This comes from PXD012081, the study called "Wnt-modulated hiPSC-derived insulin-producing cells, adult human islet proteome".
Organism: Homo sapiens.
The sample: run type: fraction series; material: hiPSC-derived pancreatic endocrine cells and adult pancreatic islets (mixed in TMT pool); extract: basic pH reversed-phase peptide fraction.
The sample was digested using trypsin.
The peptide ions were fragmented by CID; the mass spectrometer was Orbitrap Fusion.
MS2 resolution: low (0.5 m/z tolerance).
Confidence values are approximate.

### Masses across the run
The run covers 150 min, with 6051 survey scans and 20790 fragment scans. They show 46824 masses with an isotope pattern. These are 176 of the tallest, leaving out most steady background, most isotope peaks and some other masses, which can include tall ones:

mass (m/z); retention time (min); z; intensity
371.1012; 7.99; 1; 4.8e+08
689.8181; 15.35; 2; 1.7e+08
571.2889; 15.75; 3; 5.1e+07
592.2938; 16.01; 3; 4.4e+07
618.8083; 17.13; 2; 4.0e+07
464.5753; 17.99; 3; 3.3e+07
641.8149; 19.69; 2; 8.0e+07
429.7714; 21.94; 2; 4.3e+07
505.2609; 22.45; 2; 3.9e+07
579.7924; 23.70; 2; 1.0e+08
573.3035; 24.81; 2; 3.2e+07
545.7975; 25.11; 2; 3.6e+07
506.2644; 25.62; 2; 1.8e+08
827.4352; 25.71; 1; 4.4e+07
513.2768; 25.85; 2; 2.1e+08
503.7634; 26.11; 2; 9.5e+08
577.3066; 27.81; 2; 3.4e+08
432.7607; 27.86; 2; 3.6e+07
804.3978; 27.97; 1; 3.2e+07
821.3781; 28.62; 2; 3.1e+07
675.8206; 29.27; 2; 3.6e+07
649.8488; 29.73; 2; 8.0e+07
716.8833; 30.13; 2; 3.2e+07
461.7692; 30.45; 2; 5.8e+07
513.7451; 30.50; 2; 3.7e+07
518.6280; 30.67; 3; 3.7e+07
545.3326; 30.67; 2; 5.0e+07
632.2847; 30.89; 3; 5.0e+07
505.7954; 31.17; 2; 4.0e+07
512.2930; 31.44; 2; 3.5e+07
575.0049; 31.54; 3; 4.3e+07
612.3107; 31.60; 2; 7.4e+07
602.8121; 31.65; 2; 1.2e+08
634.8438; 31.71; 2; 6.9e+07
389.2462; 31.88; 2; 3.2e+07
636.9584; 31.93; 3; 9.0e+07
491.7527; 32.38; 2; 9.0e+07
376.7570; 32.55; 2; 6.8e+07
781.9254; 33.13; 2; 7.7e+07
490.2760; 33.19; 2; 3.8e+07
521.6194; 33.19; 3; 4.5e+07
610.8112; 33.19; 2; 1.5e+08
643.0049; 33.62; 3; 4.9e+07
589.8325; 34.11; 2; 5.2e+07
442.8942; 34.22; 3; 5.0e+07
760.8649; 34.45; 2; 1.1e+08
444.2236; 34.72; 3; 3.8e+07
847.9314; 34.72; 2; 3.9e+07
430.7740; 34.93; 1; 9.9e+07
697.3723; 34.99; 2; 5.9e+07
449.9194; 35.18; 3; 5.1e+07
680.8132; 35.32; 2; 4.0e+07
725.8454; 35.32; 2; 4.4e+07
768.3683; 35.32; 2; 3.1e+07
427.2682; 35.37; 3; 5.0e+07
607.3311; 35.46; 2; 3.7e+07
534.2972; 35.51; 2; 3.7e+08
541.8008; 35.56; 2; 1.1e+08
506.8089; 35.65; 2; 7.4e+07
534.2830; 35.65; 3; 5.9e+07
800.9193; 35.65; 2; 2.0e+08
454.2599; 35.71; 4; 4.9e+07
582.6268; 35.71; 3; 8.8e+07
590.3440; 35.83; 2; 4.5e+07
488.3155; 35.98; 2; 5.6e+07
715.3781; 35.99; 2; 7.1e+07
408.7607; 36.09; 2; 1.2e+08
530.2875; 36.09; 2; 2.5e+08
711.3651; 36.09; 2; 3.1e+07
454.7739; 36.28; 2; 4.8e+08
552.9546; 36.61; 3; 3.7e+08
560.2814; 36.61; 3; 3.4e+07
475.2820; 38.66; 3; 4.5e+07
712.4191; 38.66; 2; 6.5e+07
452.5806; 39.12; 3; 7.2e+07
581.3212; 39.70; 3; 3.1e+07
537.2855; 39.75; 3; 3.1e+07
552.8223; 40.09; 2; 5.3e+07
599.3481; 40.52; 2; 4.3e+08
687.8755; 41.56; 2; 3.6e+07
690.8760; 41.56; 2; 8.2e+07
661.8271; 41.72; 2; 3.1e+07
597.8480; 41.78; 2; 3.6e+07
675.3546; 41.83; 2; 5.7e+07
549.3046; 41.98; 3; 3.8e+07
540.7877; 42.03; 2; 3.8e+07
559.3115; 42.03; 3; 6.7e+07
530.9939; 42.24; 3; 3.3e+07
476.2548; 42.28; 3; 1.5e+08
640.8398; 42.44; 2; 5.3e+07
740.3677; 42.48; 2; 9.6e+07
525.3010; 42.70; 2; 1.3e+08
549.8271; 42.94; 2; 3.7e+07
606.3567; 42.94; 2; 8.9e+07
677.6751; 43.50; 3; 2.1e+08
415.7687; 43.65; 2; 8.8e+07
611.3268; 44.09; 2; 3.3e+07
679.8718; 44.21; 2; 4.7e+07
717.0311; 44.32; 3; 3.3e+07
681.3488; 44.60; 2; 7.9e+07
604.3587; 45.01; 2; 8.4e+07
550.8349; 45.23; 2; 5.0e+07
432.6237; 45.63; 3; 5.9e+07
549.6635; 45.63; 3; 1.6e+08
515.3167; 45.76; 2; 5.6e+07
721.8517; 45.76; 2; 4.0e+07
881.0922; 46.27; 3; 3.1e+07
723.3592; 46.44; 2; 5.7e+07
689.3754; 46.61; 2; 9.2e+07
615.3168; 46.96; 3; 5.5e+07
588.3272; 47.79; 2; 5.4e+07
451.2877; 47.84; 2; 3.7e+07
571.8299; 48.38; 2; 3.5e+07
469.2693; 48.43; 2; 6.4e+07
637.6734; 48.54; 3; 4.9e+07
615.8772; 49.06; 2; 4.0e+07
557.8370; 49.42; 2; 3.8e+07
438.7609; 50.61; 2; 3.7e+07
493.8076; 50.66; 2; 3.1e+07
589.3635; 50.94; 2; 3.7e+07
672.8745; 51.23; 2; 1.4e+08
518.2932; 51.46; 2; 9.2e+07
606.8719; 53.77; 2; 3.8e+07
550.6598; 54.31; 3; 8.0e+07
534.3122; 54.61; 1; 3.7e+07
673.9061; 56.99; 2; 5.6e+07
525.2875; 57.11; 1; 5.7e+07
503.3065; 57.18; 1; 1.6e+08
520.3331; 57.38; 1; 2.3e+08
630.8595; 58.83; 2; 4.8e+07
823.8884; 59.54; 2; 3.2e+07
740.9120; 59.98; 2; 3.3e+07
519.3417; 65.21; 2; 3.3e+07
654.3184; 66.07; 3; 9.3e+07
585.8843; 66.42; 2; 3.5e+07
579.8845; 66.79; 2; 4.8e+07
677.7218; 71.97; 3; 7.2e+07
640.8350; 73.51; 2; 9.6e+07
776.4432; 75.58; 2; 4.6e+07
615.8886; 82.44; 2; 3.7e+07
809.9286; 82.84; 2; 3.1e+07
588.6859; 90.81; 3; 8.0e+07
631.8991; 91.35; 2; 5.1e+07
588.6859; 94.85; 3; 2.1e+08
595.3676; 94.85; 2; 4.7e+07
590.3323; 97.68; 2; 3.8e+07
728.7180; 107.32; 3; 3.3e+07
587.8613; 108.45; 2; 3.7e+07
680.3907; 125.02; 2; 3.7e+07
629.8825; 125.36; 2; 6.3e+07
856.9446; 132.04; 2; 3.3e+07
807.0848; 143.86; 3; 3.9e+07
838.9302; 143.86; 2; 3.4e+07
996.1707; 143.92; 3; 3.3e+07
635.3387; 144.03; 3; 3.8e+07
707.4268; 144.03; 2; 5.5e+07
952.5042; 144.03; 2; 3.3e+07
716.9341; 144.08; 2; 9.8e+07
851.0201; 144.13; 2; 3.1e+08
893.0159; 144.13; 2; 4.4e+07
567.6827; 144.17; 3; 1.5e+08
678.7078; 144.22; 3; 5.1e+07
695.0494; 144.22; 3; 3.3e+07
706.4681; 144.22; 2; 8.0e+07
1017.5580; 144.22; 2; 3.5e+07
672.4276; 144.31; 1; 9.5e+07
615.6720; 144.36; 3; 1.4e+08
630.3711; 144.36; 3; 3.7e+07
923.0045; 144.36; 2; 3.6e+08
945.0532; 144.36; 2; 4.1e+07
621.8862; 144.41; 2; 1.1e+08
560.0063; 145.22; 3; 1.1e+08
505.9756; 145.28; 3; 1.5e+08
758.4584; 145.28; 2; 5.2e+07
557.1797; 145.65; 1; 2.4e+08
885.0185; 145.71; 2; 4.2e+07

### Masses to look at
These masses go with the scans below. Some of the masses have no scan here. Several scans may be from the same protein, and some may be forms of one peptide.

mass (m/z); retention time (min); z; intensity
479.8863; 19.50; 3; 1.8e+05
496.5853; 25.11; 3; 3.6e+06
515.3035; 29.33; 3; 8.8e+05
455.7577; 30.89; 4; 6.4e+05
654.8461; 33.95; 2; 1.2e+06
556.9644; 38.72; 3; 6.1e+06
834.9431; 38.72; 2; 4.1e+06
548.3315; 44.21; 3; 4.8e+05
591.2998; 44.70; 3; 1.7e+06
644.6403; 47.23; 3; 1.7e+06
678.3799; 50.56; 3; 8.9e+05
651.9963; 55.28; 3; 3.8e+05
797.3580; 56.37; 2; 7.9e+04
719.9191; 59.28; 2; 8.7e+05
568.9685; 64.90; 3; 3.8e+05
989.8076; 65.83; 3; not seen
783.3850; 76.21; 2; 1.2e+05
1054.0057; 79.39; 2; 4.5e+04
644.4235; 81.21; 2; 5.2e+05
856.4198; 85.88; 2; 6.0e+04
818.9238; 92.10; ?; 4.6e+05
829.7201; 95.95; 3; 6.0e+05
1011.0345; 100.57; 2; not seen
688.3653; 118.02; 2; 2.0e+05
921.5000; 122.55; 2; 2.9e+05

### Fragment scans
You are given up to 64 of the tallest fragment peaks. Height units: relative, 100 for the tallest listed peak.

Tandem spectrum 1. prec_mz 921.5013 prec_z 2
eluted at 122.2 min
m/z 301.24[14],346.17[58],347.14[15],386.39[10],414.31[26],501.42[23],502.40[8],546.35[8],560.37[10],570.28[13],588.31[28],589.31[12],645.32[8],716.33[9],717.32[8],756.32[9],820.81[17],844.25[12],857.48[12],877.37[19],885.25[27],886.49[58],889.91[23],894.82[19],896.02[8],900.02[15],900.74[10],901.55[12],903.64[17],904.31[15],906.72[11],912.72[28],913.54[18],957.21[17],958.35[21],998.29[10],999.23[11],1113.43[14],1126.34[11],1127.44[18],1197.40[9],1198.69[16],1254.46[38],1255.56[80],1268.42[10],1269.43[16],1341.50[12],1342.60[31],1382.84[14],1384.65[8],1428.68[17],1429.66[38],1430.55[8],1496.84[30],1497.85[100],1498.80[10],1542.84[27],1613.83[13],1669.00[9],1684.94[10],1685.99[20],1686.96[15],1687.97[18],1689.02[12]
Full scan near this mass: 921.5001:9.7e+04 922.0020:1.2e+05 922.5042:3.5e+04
Hits:
* [TMT6plex]-ALSSPAELQAAIDGNR | secure
Explained peaks:
mz,ion
346.17,y3
645.32,y6
716.33,y7
844.25,y8
1254.46,y12
1341.50,y13
1428.68,y14
301.24,b1
414.31,b2
501.42,b3
588.31,b4
756.32,b6
885.25,b7
1496.84,b13
570.28,b4-18
386.39,a2
560.37,a4
857.48,a7
912.72,precursor-18^2
502.40,b3 M+1
589.31,b4 M+1

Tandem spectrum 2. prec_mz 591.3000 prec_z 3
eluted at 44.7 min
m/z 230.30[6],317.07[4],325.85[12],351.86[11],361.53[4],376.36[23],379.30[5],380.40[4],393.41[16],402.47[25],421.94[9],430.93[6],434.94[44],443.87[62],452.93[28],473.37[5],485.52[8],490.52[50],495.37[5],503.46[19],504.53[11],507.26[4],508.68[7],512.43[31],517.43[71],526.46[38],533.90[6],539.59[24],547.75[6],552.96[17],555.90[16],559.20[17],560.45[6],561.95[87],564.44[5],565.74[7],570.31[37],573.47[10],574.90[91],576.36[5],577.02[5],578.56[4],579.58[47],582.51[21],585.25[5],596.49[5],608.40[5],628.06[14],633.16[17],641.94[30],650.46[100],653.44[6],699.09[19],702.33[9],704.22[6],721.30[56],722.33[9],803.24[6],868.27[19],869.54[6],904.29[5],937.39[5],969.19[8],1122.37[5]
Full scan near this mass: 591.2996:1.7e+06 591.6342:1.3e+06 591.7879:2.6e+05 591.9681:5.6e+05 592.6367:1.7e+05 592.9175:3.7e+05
Hits:
* [TMT6plex]-DGHYTTFAC[Carbamidomethyl]NK[TMT6plex] | secure
Explained peaks:
mz,ion
376.36,y1
490.52,y2
650.46,y3
325.85,y3^2
721.30,y4
361.53,y4^2
434.94,y5^2
485.52,y6^2
539.59,b3
702.33,b4
351.86,b4^2
452.93,b6^2
526.46,b7^2
561.95,b8^2
641.94,b9^2
699.09,b10^2
473.37,y2-17
393.41,b5-18^2
443.87,b6-18^2
517.43,b7-18^2
552.96,b8-18^2
633.16,b9-18^2
402.47,b5^2 or b2
722.33,y4 M+1

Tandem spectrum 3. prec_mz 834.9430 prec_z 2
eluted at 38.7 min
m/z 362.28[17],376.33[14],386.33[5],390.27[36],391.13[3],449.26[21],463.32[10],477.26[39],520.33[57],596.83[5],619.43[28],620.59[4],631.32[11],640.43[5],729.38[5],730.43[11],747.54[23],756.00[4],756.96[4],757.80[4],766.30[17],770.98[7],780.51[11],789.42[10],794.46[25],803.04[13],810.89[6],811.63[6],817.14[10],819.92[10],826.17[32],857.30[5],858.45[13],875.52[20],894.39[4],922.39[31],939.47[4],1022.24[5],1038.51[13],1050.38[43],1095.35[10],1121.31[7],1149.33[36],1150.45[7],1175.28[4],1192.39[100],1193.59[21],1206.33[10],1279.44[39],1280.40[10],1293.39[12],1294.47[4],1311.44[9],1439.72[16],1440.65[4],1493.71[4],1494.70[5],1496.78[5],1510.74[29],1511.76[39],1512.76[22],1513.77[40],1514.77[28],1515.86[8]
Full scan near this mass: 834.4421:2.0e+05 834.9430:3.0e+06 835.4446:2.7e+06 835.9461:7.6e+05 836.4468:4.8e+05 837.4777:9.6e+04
Hits:
* [TMT6plex]-C[Carbamidomethyl]SPGYQQVGSK[TMT6plex] | secure
Explained peaks:
mz,ion
376.33,y1
463.32,y2
520.33,y3
619.43,y4
747.54,y5
875.52,y6
1038.51,y7
1192.39,y9
596.83,y9^2
1279.44,y10
640.43,y10^2
390.27,b1
477.26,b2
631.32,b4
794.46,b5
922.39,b6
1050.38,b7
1149.33,b8
1206.33,b9
1293.39,b10
729.38,y5-18
730.43,y5-17
858.45,y6-17
362.28,a1
449.26,a2
766.30,a5
894.39,a6
826.17,precursor-18^2
391.13,b1 M+1
620.59,y4 M+1
1150.45,b8 M+1
1193.59,y9 M+1
1280.40,y10 M+1
1294.47,b10 M+1

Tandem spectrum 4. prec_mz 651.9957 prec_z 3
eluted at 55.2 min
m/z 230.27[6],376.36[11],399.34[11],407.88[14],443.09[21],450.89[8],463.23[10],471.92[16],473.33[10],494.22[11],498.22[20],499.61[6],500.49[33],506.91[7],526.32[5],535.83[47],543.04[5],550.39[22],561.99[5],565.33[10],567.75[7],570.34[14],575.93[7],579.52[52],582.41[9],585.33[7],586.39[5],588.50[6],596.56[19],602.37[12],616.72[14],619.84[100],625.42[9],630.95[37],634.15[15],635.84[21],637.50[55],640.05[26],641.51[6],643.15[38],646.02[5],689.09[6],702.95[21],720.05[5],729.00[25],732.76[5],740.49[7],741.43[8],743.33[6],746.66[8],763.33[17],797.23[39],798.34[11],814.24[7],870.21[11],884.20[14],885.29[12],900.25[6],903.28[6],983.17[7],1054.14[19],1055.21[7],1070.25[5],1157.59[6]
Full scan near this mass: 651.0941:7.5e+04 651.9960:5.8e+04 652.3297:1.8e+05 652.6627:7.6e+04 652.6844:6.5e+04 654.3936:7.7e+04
Hits:
* [TMT6plex]-LEAAEAAGGASPDSPPER | secure
Explained peaks:
mz,ion
498.22,y4
585.33,y5
797.23,y7
399.34,y7^2
884.20,y8
506.91,y10^2
543.04,b3
743.33,b5
814.24,b6
500.49,b9^2
1070.25,b10
535.83,b10^2
1157.59,b11
579.52,b11^2
729.00,b14^2
732.76,y16-18^2
443.09,b7^2 or y8^2
471.92,b2 or b8^2
570.34,b11-18^2 or y12^2
646.02,precursor-18^3
798.34,y7 M+1

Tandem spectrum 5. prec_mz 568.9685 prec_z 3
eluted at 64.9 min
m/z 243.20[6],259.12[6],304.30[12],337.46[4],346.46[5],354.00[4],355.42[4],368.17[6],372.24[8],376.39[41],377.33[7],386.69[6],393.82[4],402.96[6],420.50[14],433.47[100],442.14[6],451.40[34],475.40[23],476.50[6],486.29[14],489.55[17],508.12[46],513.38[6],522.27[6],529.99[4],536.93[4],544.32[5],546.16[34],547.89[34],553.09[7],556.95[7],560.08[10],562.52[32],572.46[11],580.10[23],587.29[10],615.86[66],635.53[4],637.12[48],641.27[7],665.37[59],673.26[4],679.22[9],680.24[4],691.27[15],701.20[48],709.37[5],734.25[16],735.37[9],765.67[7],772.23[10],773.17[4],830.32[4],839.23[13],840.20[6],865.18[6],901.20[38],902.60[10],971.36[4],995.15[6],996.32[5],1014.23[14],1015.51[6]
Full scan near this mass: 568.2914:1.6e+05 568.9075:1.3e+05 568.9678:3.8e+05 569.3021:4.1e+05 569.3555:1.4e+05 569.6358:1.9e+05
Hits:
* [TMT6plex]-GPEQMELEEGK[TMT6plex] | secure
Explained peaks:
mz,ion
376.39,y1
433.47,y2
562.52,y3
691.27,y4
402.96,y5^2
513.38,b3
641.27,b4
772.23,b5
386.69,b5^2
901.20,b6
451.40,b6^2
508.12,b7^2
572.46,b8^2
637.12,b9^2
665.37,b10^2
544.32,y3-18
259.12,a1
377.33,y1 M+1
773.17,b5 M+1

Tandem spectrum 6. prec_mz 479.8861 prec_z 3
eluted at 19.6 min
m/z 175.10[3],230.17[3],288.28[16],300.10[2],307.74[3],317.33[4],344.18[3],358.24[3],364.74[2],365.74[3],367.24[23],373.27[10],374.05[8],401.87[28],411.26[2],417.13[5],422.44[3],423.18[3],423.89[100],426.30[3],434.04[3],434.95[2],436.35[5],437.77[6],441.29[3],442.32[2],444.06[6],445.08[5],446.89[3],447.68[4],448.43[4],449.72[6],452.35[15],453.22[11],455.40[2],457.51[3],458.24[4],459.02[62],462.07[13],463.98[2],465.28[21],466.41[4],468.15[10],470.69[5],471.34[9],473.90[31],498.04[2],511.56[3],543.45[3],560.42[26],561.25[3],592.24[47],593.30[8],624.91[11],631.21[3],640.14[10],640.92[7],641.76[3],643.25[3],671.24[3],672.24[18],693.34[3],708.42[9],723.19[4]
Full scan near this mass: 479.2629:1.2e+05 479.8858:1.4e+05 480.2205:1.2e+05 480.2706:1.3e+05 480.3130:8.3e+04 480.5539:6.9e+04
Hits: unknown

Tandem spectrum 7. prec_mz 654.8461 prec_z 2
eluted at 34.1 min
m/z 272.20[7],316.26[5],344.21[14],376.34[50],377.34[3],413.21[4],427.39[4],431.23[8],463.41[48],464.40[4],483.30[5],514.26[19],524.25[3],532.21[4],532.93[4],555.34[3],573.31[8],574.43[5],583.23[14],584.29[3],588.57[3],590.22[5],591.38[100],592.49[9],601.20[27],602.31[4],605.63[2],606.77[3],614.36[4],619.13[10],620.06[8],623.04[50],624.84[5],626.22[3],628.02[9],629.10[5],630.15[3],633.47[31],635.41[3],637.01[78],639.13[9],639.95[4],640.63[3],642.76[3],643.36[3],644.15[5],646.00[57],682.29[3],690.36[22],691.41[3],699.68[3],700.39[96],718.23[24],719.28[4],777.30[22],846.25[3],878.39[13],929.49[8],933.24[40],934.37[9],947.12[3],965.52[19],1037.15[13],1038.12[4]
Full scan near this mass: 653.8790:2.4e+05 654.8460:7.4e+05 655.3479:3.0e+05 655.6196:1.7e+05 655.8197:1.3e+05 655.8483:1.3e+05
Hits:
* [Acetyl]-SDVSTSVQSK[TMT6plex] | secure
Explained peaks:
mz,ion
376.34,y1
463.41,y2
591.38,y3
690.36,y4
777.30,y5
878.39,y6
965.52,y7
344.21,b3
431.23,b4
532.21,b5
619.13,b6
718.23,b7
846.25,b8
933.24,b9
573.31,y3-18
413.21,b4-18
514.26,b5-18
601.20,b6-18
700.39,b7-18
646.00,precursor-18^2
377.34,y1 M+1
464.40,y2 M+1
592.49,y3 M+1
602.31,b6-18 M+1
691.41,y4 M+1
719.28,b7 M+1
934.37,b9 M+1

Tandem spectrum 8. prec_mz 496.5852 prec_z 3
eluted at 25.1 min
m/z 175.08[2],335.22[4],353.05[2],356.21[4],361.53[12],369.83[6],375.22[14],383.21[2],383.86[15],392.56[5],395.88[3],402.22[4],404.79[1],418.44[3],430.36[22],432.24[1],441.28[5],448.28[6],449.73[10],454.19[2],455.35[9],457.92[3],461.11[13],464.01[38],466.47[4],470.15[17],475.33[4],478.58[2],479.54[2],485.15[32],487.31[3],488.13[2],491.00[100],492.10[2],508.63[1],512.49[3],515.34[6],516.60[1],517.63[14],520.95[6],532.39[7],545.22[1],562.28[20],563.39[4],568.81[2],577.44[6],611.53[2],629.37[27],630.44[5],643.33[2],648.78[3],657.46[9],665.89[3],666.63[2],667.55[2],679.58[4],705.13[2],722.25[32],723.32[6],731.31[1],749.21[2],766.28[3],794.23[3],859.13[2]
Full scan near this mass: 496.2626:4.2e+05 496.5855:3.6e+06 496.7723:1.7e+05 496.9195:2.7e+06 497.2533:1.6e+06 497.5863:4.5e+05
Hits:
* [TMT6plex]-TALNHC[Carbamidomethyl]NLC[Carbamidomethyl]R | secure
Explained peaks:
mz,ion
175.08,y1
335.22,y2
448.28,y3
562.28,y4
722.25,y5
361.53,y5^2
430.36,y6^2
402.22,b2
515.34,b3
629.37,b4
383.86,b5^2
464.01,b6^2
520.95,b7^2
577.44,b8^2
657.46,b9^2
375.22,b5-17^2 or b5-18^2
563.39,y4 M+1
630.44,b4 M+1
723.32,y5 M+1

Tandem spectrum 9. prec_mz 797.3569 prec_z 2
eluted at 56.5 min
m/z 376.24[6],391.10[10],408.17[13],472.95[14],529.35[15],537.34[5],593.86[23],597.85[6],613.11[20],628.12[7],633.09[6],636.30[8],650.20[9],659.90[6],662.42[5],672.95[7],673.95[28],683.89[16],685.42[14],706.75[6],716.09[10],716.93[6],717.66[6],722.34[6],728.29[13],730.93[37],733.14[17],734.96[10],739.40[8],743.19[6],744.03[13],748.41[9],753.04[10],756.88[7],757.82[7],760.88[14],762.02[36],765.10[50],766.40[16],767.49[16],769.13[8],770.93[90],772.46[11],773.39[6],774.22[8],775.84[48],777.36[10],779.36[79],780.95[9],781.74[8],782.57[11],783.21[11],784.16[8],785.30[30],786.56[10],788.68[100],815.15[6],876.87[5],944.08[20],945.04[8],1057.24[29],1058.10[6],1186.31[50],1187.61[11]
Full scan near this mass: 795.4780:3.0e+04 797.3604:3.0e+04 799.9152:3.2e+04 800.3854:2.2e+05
Hits:
* [TMT6plex]-HFVDSELEC[Carbamidomethyl]ND | secure
Explained peaks:
mz,ion
650.20,y5
779.36,y6
613.11,b3
728.29,b4
815.15,b5
944.08,b6
1057.24,b7
1186.31,b8
730.93,b10^2
633.09,y5-17
762.02,y6-17
408.17,b5^2 or y3
945.04,b6 M+1
1058.10,b7 M+1

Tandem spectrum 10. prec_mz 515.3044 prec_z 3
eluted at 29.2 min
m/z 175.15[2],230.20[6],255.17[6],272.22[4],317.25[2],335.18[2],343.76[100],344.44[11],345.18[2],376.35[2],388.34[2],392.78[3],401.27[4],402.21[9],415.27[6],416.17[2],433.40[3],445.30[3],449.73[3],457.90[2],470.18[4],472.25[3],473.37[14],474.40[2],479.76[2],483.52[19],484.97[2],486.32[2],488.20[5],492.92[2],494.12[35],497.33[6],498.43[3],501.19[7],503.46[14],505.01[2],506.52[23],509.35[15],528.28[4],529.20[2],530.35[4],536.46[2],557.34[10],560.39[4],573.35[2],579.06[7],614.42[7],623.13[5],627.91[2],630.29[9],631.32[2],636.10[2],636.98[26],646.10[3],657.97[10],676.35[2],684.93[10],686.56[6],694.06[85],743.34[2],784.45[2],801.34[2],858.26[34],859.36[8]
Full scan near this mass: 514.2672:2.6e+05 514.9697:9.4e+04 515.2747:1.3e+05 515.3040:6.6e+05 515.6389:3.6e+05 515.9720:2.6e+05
Hits:
* [TMT6plex]-SAGAGGIDGK[TMT6plex]PR | secure
Explained peaks:
mz,ion
175.15,y1
272.22,y2
686.56,y4
801.34,y5
486.32,y7^2
614.42,y11^2
317.25,b1
388.34,b2
445.30,b3
630.29,b6
743.34,b7
858.26,b8
636.98,b10^2
784.45,y5-17
343.76,y8^3 or y4^2
509.35,precursor-18^3
631.32,b6 M+1
859.36,b8 M+1

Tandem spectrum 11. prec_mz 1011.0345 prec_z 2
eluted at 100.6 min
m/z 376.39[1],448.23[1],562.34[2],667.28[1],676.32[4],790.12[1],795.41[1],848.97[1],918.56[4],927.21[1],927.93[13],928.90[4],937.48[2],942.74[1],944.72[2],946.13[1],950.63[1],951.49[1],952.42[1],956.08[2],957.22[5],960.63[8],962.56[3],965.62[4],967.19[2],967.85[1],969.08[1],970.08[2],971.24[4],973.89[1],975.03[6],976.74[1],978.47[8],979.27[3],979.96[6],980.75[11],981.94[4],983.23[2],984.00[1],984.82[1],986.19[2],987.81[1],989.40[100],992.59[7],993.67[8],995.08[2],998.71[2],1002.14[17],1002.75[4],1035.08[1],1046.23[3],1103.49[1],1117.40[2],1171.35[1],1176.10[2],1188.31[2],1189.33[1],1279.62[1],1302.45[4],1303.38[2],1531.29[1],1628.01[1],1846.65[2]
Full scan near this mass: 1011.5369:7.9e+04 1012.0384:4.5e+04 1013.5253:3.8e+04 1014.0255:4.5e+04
Hits:
* [TMT6plex]-FANLNEQ[Deamidated]AARSTEAIR | outside chance
* [TMT6plex]-FANLNEQAAR[Deamidated]STEAIR | outside chance
* [TMT6plex]-FANLN[Deamidated]EQAARSTEAIR | outside chance
Localization is not certain.
Explained peaks, taking the likeliest candidate:
mz,ion
676.32,y6
918.56,b6
1002.14,precursor-18^2

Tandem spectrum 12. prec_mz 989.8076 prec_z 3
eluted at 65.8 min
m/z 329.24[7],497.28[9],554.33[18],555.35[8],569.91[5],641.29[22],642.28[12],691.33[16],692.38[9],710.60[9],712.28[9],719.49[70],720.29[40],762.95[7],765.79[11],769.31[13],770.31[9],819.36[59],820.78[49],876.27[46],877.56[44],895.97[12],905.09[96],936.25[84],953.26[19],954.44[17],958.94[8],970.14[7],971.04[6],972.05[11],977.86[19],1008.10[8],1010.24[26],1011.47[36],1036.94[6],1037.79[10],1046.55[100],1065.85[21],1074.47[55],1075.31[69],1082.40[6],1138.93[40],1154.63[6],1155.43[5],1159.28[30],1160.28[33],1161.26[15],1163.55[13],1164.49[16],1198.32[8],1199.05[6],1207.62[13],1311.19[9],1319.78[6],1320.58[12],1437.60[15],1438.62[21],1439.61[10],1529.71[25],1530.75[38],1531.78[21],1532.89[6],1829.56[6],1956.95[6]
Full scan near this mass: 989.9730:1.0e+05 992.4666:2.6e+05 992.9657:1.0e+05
Hits:
* [TMT6plex]-LLSPAGSSGAPASPAC[Carbamidomethyl]SSPPSSEFM[Oxidation]DVN picked at isotope +2 | uncertain
Explained peaks:
mz,ion
641.29,y5
712.28,b14^2
1011.47,b20^2
1163.55,b23^2
329.24,y3-18
1207.62,y11-18
642.28,y5 M+1

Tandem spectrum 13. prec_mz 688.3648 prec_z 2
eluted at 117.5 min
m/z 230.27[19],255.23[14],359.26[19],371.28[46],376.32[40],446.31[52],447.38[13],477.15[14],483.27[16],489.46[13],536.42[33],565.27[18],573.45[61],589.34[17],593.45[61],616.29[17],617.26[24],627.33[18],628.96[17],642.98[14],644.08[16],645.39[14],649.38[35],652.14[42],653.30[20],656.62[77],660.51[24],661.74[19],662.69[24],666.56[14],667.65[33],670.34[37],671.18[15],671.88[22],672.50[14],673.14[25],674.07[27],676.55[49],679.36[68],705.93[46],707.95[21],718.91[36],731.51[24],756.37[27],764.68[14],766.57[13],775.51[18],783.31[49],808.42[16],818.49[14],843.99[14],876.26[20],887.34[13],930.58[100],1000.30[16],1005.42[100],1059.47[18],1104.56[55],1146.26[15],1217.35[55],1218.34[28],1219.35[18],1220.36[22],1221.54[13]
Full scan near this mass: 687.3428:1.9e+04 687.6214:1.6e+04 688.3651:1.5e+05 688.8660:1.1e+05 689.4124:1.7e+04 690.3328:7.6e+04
Hits:
* [TMT6plex]-SEFPWEVPR | secure
Explained peaks:
mz,ion
371.28,y3
783.31,y6
930.58,y7
1059.47,y8
446.31,b2
593.45,b3
1005.42,b6
1104.56,b7
255.23,y2-17
483.27,y4-17
672.50,b4-18
565.27,a3
679.36,precursor-18^2
447.38,b2 M+1

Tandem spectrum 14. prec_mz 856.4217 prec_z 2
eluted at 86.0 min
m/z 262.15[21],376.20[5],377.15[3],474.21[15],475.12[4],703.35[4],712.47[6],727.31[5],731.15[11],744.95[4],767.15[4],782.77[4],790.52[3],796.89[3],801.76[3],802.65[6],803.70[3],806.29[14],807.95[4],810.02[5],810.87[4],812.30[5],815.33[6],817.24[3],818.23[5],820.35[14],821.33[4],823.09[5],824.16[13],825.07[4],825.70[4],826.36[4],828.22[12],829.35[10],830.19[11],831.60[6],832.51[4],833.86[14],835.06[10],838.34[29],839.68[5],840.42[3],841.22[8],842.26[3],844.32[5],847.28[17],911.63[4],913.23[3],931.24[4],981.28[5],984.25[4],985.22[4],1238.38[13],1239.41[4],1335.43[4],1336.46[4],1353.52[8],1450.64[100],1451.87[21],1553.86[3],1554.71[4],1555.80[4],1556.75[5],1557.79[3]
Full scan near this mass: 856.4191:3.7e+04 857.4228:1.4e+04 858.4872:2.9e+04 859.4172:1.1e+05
Hits:
* [TMT6plex]-EDAGEVTFSLGN[Deamidated]SR | secure
Explained peaks:
mz,ion
262.15,y2
981.28,y9
1238.38,y12
1353.52,y13
474.21,b2
731.15,b5
830.19,b6
931.24,b7
1450.64,b12
1336.46,y13-17
812.30,b6-18
913.23,b7-18
703.35,a5
847.28,precursor-18^2
475.12,b2 M+1
1239.41,y12 M+1

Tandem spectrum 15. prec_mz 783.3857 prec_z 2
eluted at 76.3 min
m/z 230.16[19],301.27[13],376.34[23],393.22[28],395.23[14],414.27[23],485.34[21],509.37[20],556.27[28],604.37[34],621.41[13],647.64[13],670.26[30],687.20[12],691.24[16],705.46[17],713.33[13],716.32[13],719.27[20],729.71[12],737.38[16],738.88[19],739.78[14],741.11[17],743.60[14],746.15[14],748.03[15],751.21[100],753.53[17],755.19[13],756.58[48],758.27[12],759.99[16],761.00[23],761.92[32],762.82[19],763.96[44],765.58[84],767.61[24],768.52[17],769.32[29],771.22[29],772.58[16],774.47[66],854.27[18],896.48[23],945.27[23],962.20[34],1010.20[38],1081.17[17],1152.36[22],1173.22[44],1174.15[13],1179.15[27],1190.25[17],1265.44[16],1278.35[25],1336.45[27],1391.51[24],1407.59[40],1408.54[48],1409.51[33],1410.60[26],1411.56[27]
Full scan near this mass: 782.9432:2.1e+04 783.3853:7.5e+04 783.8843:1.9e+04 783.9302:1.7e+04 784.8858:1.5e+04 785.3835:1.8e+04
Hits:
* [TMT6plex]-YYNDC[Carbamidomethyl]YAVLR | secure
Explained peaks:
mz,ion
621.41,y5
896.48,y7
1010.20,y8
1173.22,y9
393.22,b1
556.27,b2
670.26,b3
945.27,b5
1179.15,b7
1278.35,b8
1391.51,b9
774.47,precursor-18^2
1174.15,y9 M+1

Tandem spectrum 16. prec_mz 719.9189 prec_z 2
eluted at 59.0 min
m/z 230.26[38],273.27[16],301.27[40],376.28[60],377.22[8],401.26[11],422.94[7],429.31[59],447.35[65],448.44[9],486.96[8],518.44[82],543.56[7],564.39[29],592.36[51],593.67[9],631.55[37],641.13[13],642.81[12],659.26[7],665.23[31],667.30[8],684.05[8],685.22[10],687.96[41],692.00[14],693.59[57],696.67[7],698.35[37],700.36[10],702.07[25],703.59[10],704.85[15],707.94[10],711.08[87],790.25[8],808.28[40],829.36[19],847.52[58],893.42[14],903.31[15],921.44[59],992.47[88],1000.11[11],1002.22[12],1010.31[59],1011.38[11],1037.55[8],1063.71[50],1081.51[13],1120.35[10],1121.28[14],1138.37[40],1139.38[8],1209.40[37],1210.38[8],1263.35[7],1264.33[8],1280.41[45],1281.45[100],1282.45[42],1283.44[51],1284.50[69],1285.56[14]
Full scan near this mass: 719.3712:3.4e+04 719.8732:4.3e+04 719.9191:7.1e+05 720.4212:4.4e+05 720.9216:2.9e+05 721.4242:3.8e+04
Hits:
* [TMT6plex]-AQYESLAAK[TMT6plex] | uncertain
* [TMT6plex]-AQYESIAAK[TMT6plex] | uncertain
I/L variants: identical fragment masses.
Explained peaks, taking the likeliest candidate:
mz,ion
376.28,y1
447.35,y2
518.44,y3
631.55,y4
847.52,y6
1010.31,y7
1138.37,y8
301.27,b1
429.31,b2
592.36,b3
808.28,b5
921.44,b6
992.47,b7
1063.71,b8
273.27,a1
401.26,a2
564.39,a3
711.08,precursor-18^2
377.22,y1 M+1
448.44,y2 M+1
1011.38,y7 M+1
1139.38,y8 M+1

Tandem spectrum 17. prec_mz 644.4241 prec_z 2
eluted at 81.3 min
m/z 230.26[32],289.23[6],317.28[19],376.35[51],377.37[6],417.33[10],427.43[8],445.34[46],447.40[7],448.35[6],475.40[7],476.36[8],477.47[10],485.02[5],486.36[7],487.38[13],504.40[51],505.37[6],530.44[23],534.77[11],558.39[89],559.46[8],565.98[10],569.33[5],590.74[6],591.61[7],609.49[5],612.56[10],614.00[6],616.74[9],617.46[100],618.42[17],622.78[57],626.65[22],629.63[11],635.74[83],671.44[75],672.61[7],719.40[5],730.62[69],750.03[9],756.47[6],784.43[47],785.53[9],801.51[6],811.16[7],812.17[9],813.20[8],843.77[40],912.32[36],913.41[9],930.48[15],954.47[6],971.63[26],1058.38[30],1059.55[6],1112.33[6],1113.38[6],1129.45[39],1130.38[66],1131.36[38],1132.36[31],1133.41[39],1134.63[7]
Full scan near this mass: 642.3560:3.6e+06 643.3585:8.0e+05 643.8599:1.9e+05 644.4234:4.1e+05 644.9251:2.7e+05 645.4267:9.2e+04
Hits:
* [TMT6plex]-SQLILQK[TMT6plex] | uncertain
* [TMT6plex]-SQLLLQK[TMT6plex] | uncertain
I/L variants: identical fragment masses.
Explained peaks, taking the likeliest candidate:
mz,ion
376.35,y1
504.40,y2
617.46,y3
730.62,y4
843.77,y5
971.63,y6
317.28,b1
445.34,b2
558.39,b3
671.44,b4
784.43,b5
487.38,y2-17
427.43,b2-18
289.23,a1
417.33,a2
530.44,a3
756.47,a5
635.74,precursor-18^2
377.37,y1 M+1
505.37,y2 M+1
559.46,b3 M+1
618.42,y3 M+1
672.61,b4 M+1
785.53,b5 M+1

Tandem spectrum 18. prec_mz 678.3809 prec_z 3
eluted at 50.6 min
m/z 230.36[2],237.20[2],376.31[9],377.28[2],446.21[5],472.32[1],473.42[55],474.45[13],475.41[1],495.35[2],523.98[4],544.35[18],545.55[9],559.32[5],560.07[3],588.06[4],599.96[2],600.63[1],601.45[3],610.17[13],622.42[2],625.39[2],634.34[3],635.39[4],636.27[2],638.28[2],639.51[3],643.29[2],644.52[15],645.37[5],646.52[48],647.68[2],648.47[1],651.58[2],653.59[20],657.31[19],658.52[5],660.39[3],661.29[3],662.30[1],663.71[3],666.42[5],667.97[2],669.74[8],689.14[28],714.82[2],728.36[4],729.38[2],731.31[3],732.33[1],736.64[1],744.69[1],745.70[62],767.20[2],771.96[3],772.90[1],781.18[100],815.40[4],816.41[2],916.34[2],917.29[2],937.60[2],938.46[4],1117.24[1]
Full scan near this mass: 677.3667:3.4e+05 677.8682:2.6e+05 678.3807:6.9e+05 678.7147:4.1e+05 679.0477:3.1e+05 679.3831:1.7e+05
Hits:
* [TMT6plex]-RC[Carbamidomethyl]TGGEVGATSALAPK[TMT6plex] | secure
Explained peaks:
mz,ion
376.31,y1
473.42,y2
544.35,y3
657.31,y4
728.36,y5
495.35,b7^2
523.98,b8^2
559.32,b9^2
610.17,b10^2
653.59,b11^2
689.14,b12^2
745.70,b13^2
781.18,b14^2
644.52,b11-18^2
771.96,b14-18^2
377.28,y1 M+1
474.45,y2 M+1
729.38,y5 M+1

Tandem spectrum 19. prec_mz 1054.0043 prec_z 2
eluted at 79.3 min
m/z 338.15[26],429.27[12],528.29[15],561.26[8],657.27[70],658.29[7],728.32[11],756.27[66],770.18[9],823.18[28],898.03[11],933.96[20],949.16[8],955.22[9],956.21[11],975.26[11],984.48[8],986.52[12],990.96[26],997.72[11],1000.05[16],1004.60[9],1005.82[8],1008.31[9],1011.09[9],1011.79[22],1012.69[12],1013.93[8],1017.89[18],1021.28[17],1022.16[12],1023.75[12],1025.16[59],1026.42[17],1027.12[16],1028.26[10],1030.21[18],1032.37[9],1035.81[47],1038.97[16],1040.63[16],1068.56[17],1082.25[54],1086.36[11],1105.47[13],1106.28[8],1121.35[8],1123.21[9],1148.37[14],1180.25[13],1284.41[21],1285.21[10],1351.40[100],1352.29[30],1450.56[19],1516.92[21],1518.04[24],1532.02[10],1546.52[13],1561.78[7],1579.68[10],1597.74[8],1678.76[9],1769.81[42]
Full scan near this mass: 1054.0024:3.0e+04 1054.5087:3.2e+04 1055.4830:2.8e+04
Hits:
* [TMT6plex]-AGAVEVPGDC[Carbamidomethyl]VPSEGDYR | probable
Explained peaks:
mz,ion
338.15,y2
823.18,y7
1082.25,y9
1351.40,y12
1678.76,y15
429.27,b3
528.29,b4
657.27,b5
756.27,b6
1025.16,b9
1284.41,b11
1597.74,b14
1769.81,b16
1180.25,y10-17
1561.78,y14-18
728.32,a6
1450.56,y13 or b13-18
1579.68,y14 or b14-18
658.29,b5 M+1
1352.29,y12 M+1

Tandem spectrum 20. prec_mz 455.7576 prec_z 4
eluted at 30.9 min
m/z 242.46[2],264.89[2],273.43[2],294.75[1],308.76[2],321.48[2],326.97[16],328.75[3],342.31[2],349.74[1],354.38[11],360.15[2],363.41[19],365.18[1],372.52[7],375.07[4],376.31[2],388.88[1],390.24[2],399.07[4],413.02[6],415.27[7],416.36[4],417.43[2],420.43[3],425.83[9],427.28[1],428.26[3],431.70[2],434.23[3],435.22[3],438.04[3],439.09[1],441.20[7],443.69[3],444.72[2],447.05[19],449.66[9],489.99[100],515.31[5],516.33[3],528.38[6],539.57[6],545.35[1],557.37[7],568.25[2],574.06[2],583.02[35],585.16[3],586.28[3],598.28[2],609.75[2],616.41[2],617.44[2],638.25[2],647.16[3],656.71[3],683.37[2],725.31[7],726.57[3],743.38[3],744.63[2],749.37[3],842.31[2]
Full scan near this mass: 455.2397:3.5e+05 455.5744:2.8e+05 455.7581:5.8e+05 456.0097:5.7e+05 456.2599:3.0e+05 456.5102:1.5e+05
Hits:
* [TMT6plex]-ANLQSVPHASASRPR | secure
Explained peaks:
mz,ion
428.26,y3
515.31,y4
441.20,y8^2
489.99,y9^2
326.97,y9^3
583.02,y11^2
415.27,b2
528.38,b3
743.38,b5
425.83,y12-18^3

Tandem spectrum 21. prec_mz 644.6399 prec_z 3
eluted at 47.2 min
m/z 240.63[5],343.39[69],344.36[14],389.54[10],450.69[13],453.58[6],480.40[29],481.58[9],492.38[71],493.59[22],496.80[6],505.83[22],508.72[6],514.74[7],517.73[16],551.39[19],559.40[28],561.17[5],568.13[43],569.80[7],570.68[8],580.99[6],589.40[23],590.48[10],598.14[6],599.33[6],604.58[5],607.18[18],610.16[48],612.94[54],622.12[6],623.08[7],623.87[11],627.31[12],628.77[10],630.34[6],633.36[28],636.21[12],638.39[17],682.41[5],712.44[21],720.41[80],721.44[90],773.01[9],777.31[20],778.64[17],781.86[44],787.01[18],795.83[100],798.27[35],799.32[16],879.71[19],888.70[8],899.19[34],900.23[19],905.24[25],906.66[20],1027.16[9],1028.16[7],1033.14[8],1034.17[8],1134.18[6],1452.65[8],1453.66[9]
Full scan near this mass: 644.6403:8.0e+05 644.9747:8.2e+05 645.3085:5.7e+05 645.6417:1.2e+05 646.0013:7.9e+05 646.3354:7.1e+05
Hits:
* [TMT6plex]-FDPMGQQTC[Carbamidomethyl]SAHPAR | secure
Explained peaks:
mz,ion
343.39,y3
480.40,y4
240.63,y4^2
551.39,y5
638.39,y6
798.27,y7
899.19,y8
450.69,y8^2
607.18,y11^2
778.64,y14^2
492.38,b2
589.40,b3
720.41,b4
777.31,b5
389.54,b5^2
517.73,b7^2
568.13,b8^2
1452.65,b11
795.83,b12^2
879.71,b14^2
682.41,b10-18^2
481.58,y4 M+1
590.48,b3 M+1
799.32,y7 M+1
900.23,y8 M+1
1453.66,b11 M+1

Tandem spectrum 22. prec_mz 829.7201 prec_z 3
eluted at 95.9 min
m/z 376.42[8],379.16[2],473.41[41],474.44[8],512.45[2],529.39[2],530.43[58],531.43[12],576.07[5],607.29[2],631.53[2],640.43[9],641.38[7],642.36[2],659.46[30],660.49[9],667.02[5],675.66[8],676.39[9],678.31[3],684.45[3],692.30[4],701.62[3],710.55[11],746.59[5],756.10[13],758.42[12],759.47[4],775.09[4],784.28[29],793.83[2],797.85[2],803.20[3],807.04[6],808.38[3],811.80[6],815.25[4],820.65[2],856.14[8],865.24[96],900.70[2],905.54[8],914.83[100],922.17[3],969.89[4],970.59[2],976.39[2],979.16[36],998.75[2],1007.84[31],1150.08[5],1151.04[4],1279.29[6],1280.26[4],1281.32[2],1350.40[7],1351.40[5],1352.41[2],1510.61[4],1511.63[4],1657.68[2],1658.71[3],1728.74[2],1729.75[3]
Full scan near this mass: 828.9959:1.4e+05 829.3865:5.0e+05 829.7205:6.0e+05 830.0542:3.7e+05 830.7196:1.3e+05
Hits:
* [TMT6plex]-SFDAYYC[Carbamidomethyl]SGAC[Carbamidomethyl]QFPMPK[TMT6plex] | probable
Explained peaks:
mz,ion
376.42,y1
473.41,y2
701.62,y4
640.43,b9^2
1007.84,b15^2
684.45,y4-17
676.39,y10^2 or b10^2
756.10,b11^2 or y11^2
474.44,y2 M+1

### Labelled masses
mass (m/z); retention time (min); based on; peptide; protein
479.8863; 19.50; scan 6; unassigned; -
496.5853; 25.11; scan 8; [TMT6plex]-TALNHC[Carbamidomethyl]NLC[Carbamidomethyl]R; OPA1
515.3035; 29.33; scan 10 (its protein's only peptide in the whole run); [TMT6plex]-SAGAGGIDGK[TMT6plex]PR; SLC25A11 (rests on one peptide)
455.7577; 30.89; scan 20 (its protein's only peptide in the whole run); [TMT6plex]-ANLQSVPHASASRPR; APOL1 (rests on one peptide)
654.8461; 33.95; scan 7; [Acetyl]-SDVSTSVQSK[TMT6plex]; L1TD1
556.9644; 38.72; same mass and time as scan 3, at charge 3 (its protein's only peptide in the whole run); [TMT6plex]-C[Carbamidomethyl]SPGYQQVGSK[TMT6plex]; CRELD1 (rests on one peptide)
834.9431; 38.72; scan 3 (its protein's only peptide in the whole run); [TMT6plex]-C[Carbamidomethyl]SPGYQQVGSK[TMT6plex]; CRELD1 (rests on one peptide)
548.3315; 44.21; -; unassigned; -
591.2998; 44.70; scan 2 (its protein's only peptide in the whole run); [TMT6plex]-DGHYTTFAC[Carbamidomethyl]NK[TMT6plex]; USP11 (rests on one peptide)
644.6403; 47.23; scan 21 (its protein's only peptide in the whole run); [TMT6plex]-FDPMGQQTC[Carbamidomethyl]SAHPAR; NOP10 (rests on one peptide)
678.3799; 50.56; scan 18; [TMT6plex]-RC[Carbamidomethyl]TGGEVGATSALAPK[TMT6plex]; RPL12
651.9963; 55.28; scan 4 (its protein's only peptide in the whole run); [TMT6plex]-LEAAEAAGGASPDSPPER; CBARP (rests on one peptide)
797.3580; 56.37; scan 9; [TMT6plex]-HFVDSELEC[Carbamidomethyl]ND; OPA1
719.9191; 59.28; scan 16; [TMT6plex]-AQYESLAAK[TMT6plex] (I or L uncertain); INA (or a close relative)
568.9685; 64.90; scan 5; [TMT6plex]-GPEQMELEEGK[TMT6plex]; PSMC5
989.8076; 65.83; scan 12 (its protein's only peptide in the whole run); [TMT6plex]-LLSPAGSSGAPASPAC[Carbamidomethyl]SSPPSSEFM[Oxidation]DVN picked at isotope +2 (uncertain); USP11, if the peptide is right (rests on one peptide)
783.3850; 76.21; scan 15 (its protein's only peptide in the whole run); [TMT6plex]-YYNDC[Carbamidomethyl]YAVLR; PICK1 (rests on one peptide)
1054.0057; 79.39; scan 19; [TMT6plex]-AGAVEVPGDC[Carbamidomethyl]VPSEGDYR; OBSL1
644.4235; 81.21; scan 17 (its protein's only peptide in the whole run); [TMT6plex]-SQLILQK[TMT6plex] (I or L uncertain); TTC21B (or a close relative) (rests on one peptide)
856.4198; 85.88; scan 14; [TMT6plex]-EDAGEVTFSLGN[Deamidated]SR; OBSL1
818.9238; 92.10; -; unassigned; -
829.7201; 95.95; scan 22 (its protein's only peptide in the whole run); [TMT6plex]-SFDAYYC[Carbamidomethyl]SGAC[Carbamidomethyl]QFPMPK[TMT6plex]; BMP3 (rests on one peptide)
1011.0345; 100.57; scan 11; [TMT6plex]-FANLNEQ[Deamidated]AARSTEAIR (only a guess); INA, if the peptide is right
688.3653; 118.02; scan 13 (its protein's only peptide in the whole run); [TMT6plex]-SEFPWEVPR; MAT1A (rests on one peptide)
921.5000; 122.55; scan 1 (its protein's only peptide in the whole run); [TMT6plex]-ALSSPAELQAAIDGNR; ARID3B (rests on one peptide)

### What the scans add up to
- Scans 8 and 9: 2 peptides of Dynamin-like GTPase OPA1, mitochondrial (OPA1, O60313). These scans cover residues 848-857 and 866-876 of its 960 residues.
- Scans 14 and 19: 2 peptides of Obscurin-like protein 1 (OBSL1, O75147). These scans cover residues 490-503 and 572-589 of its 1896 residues.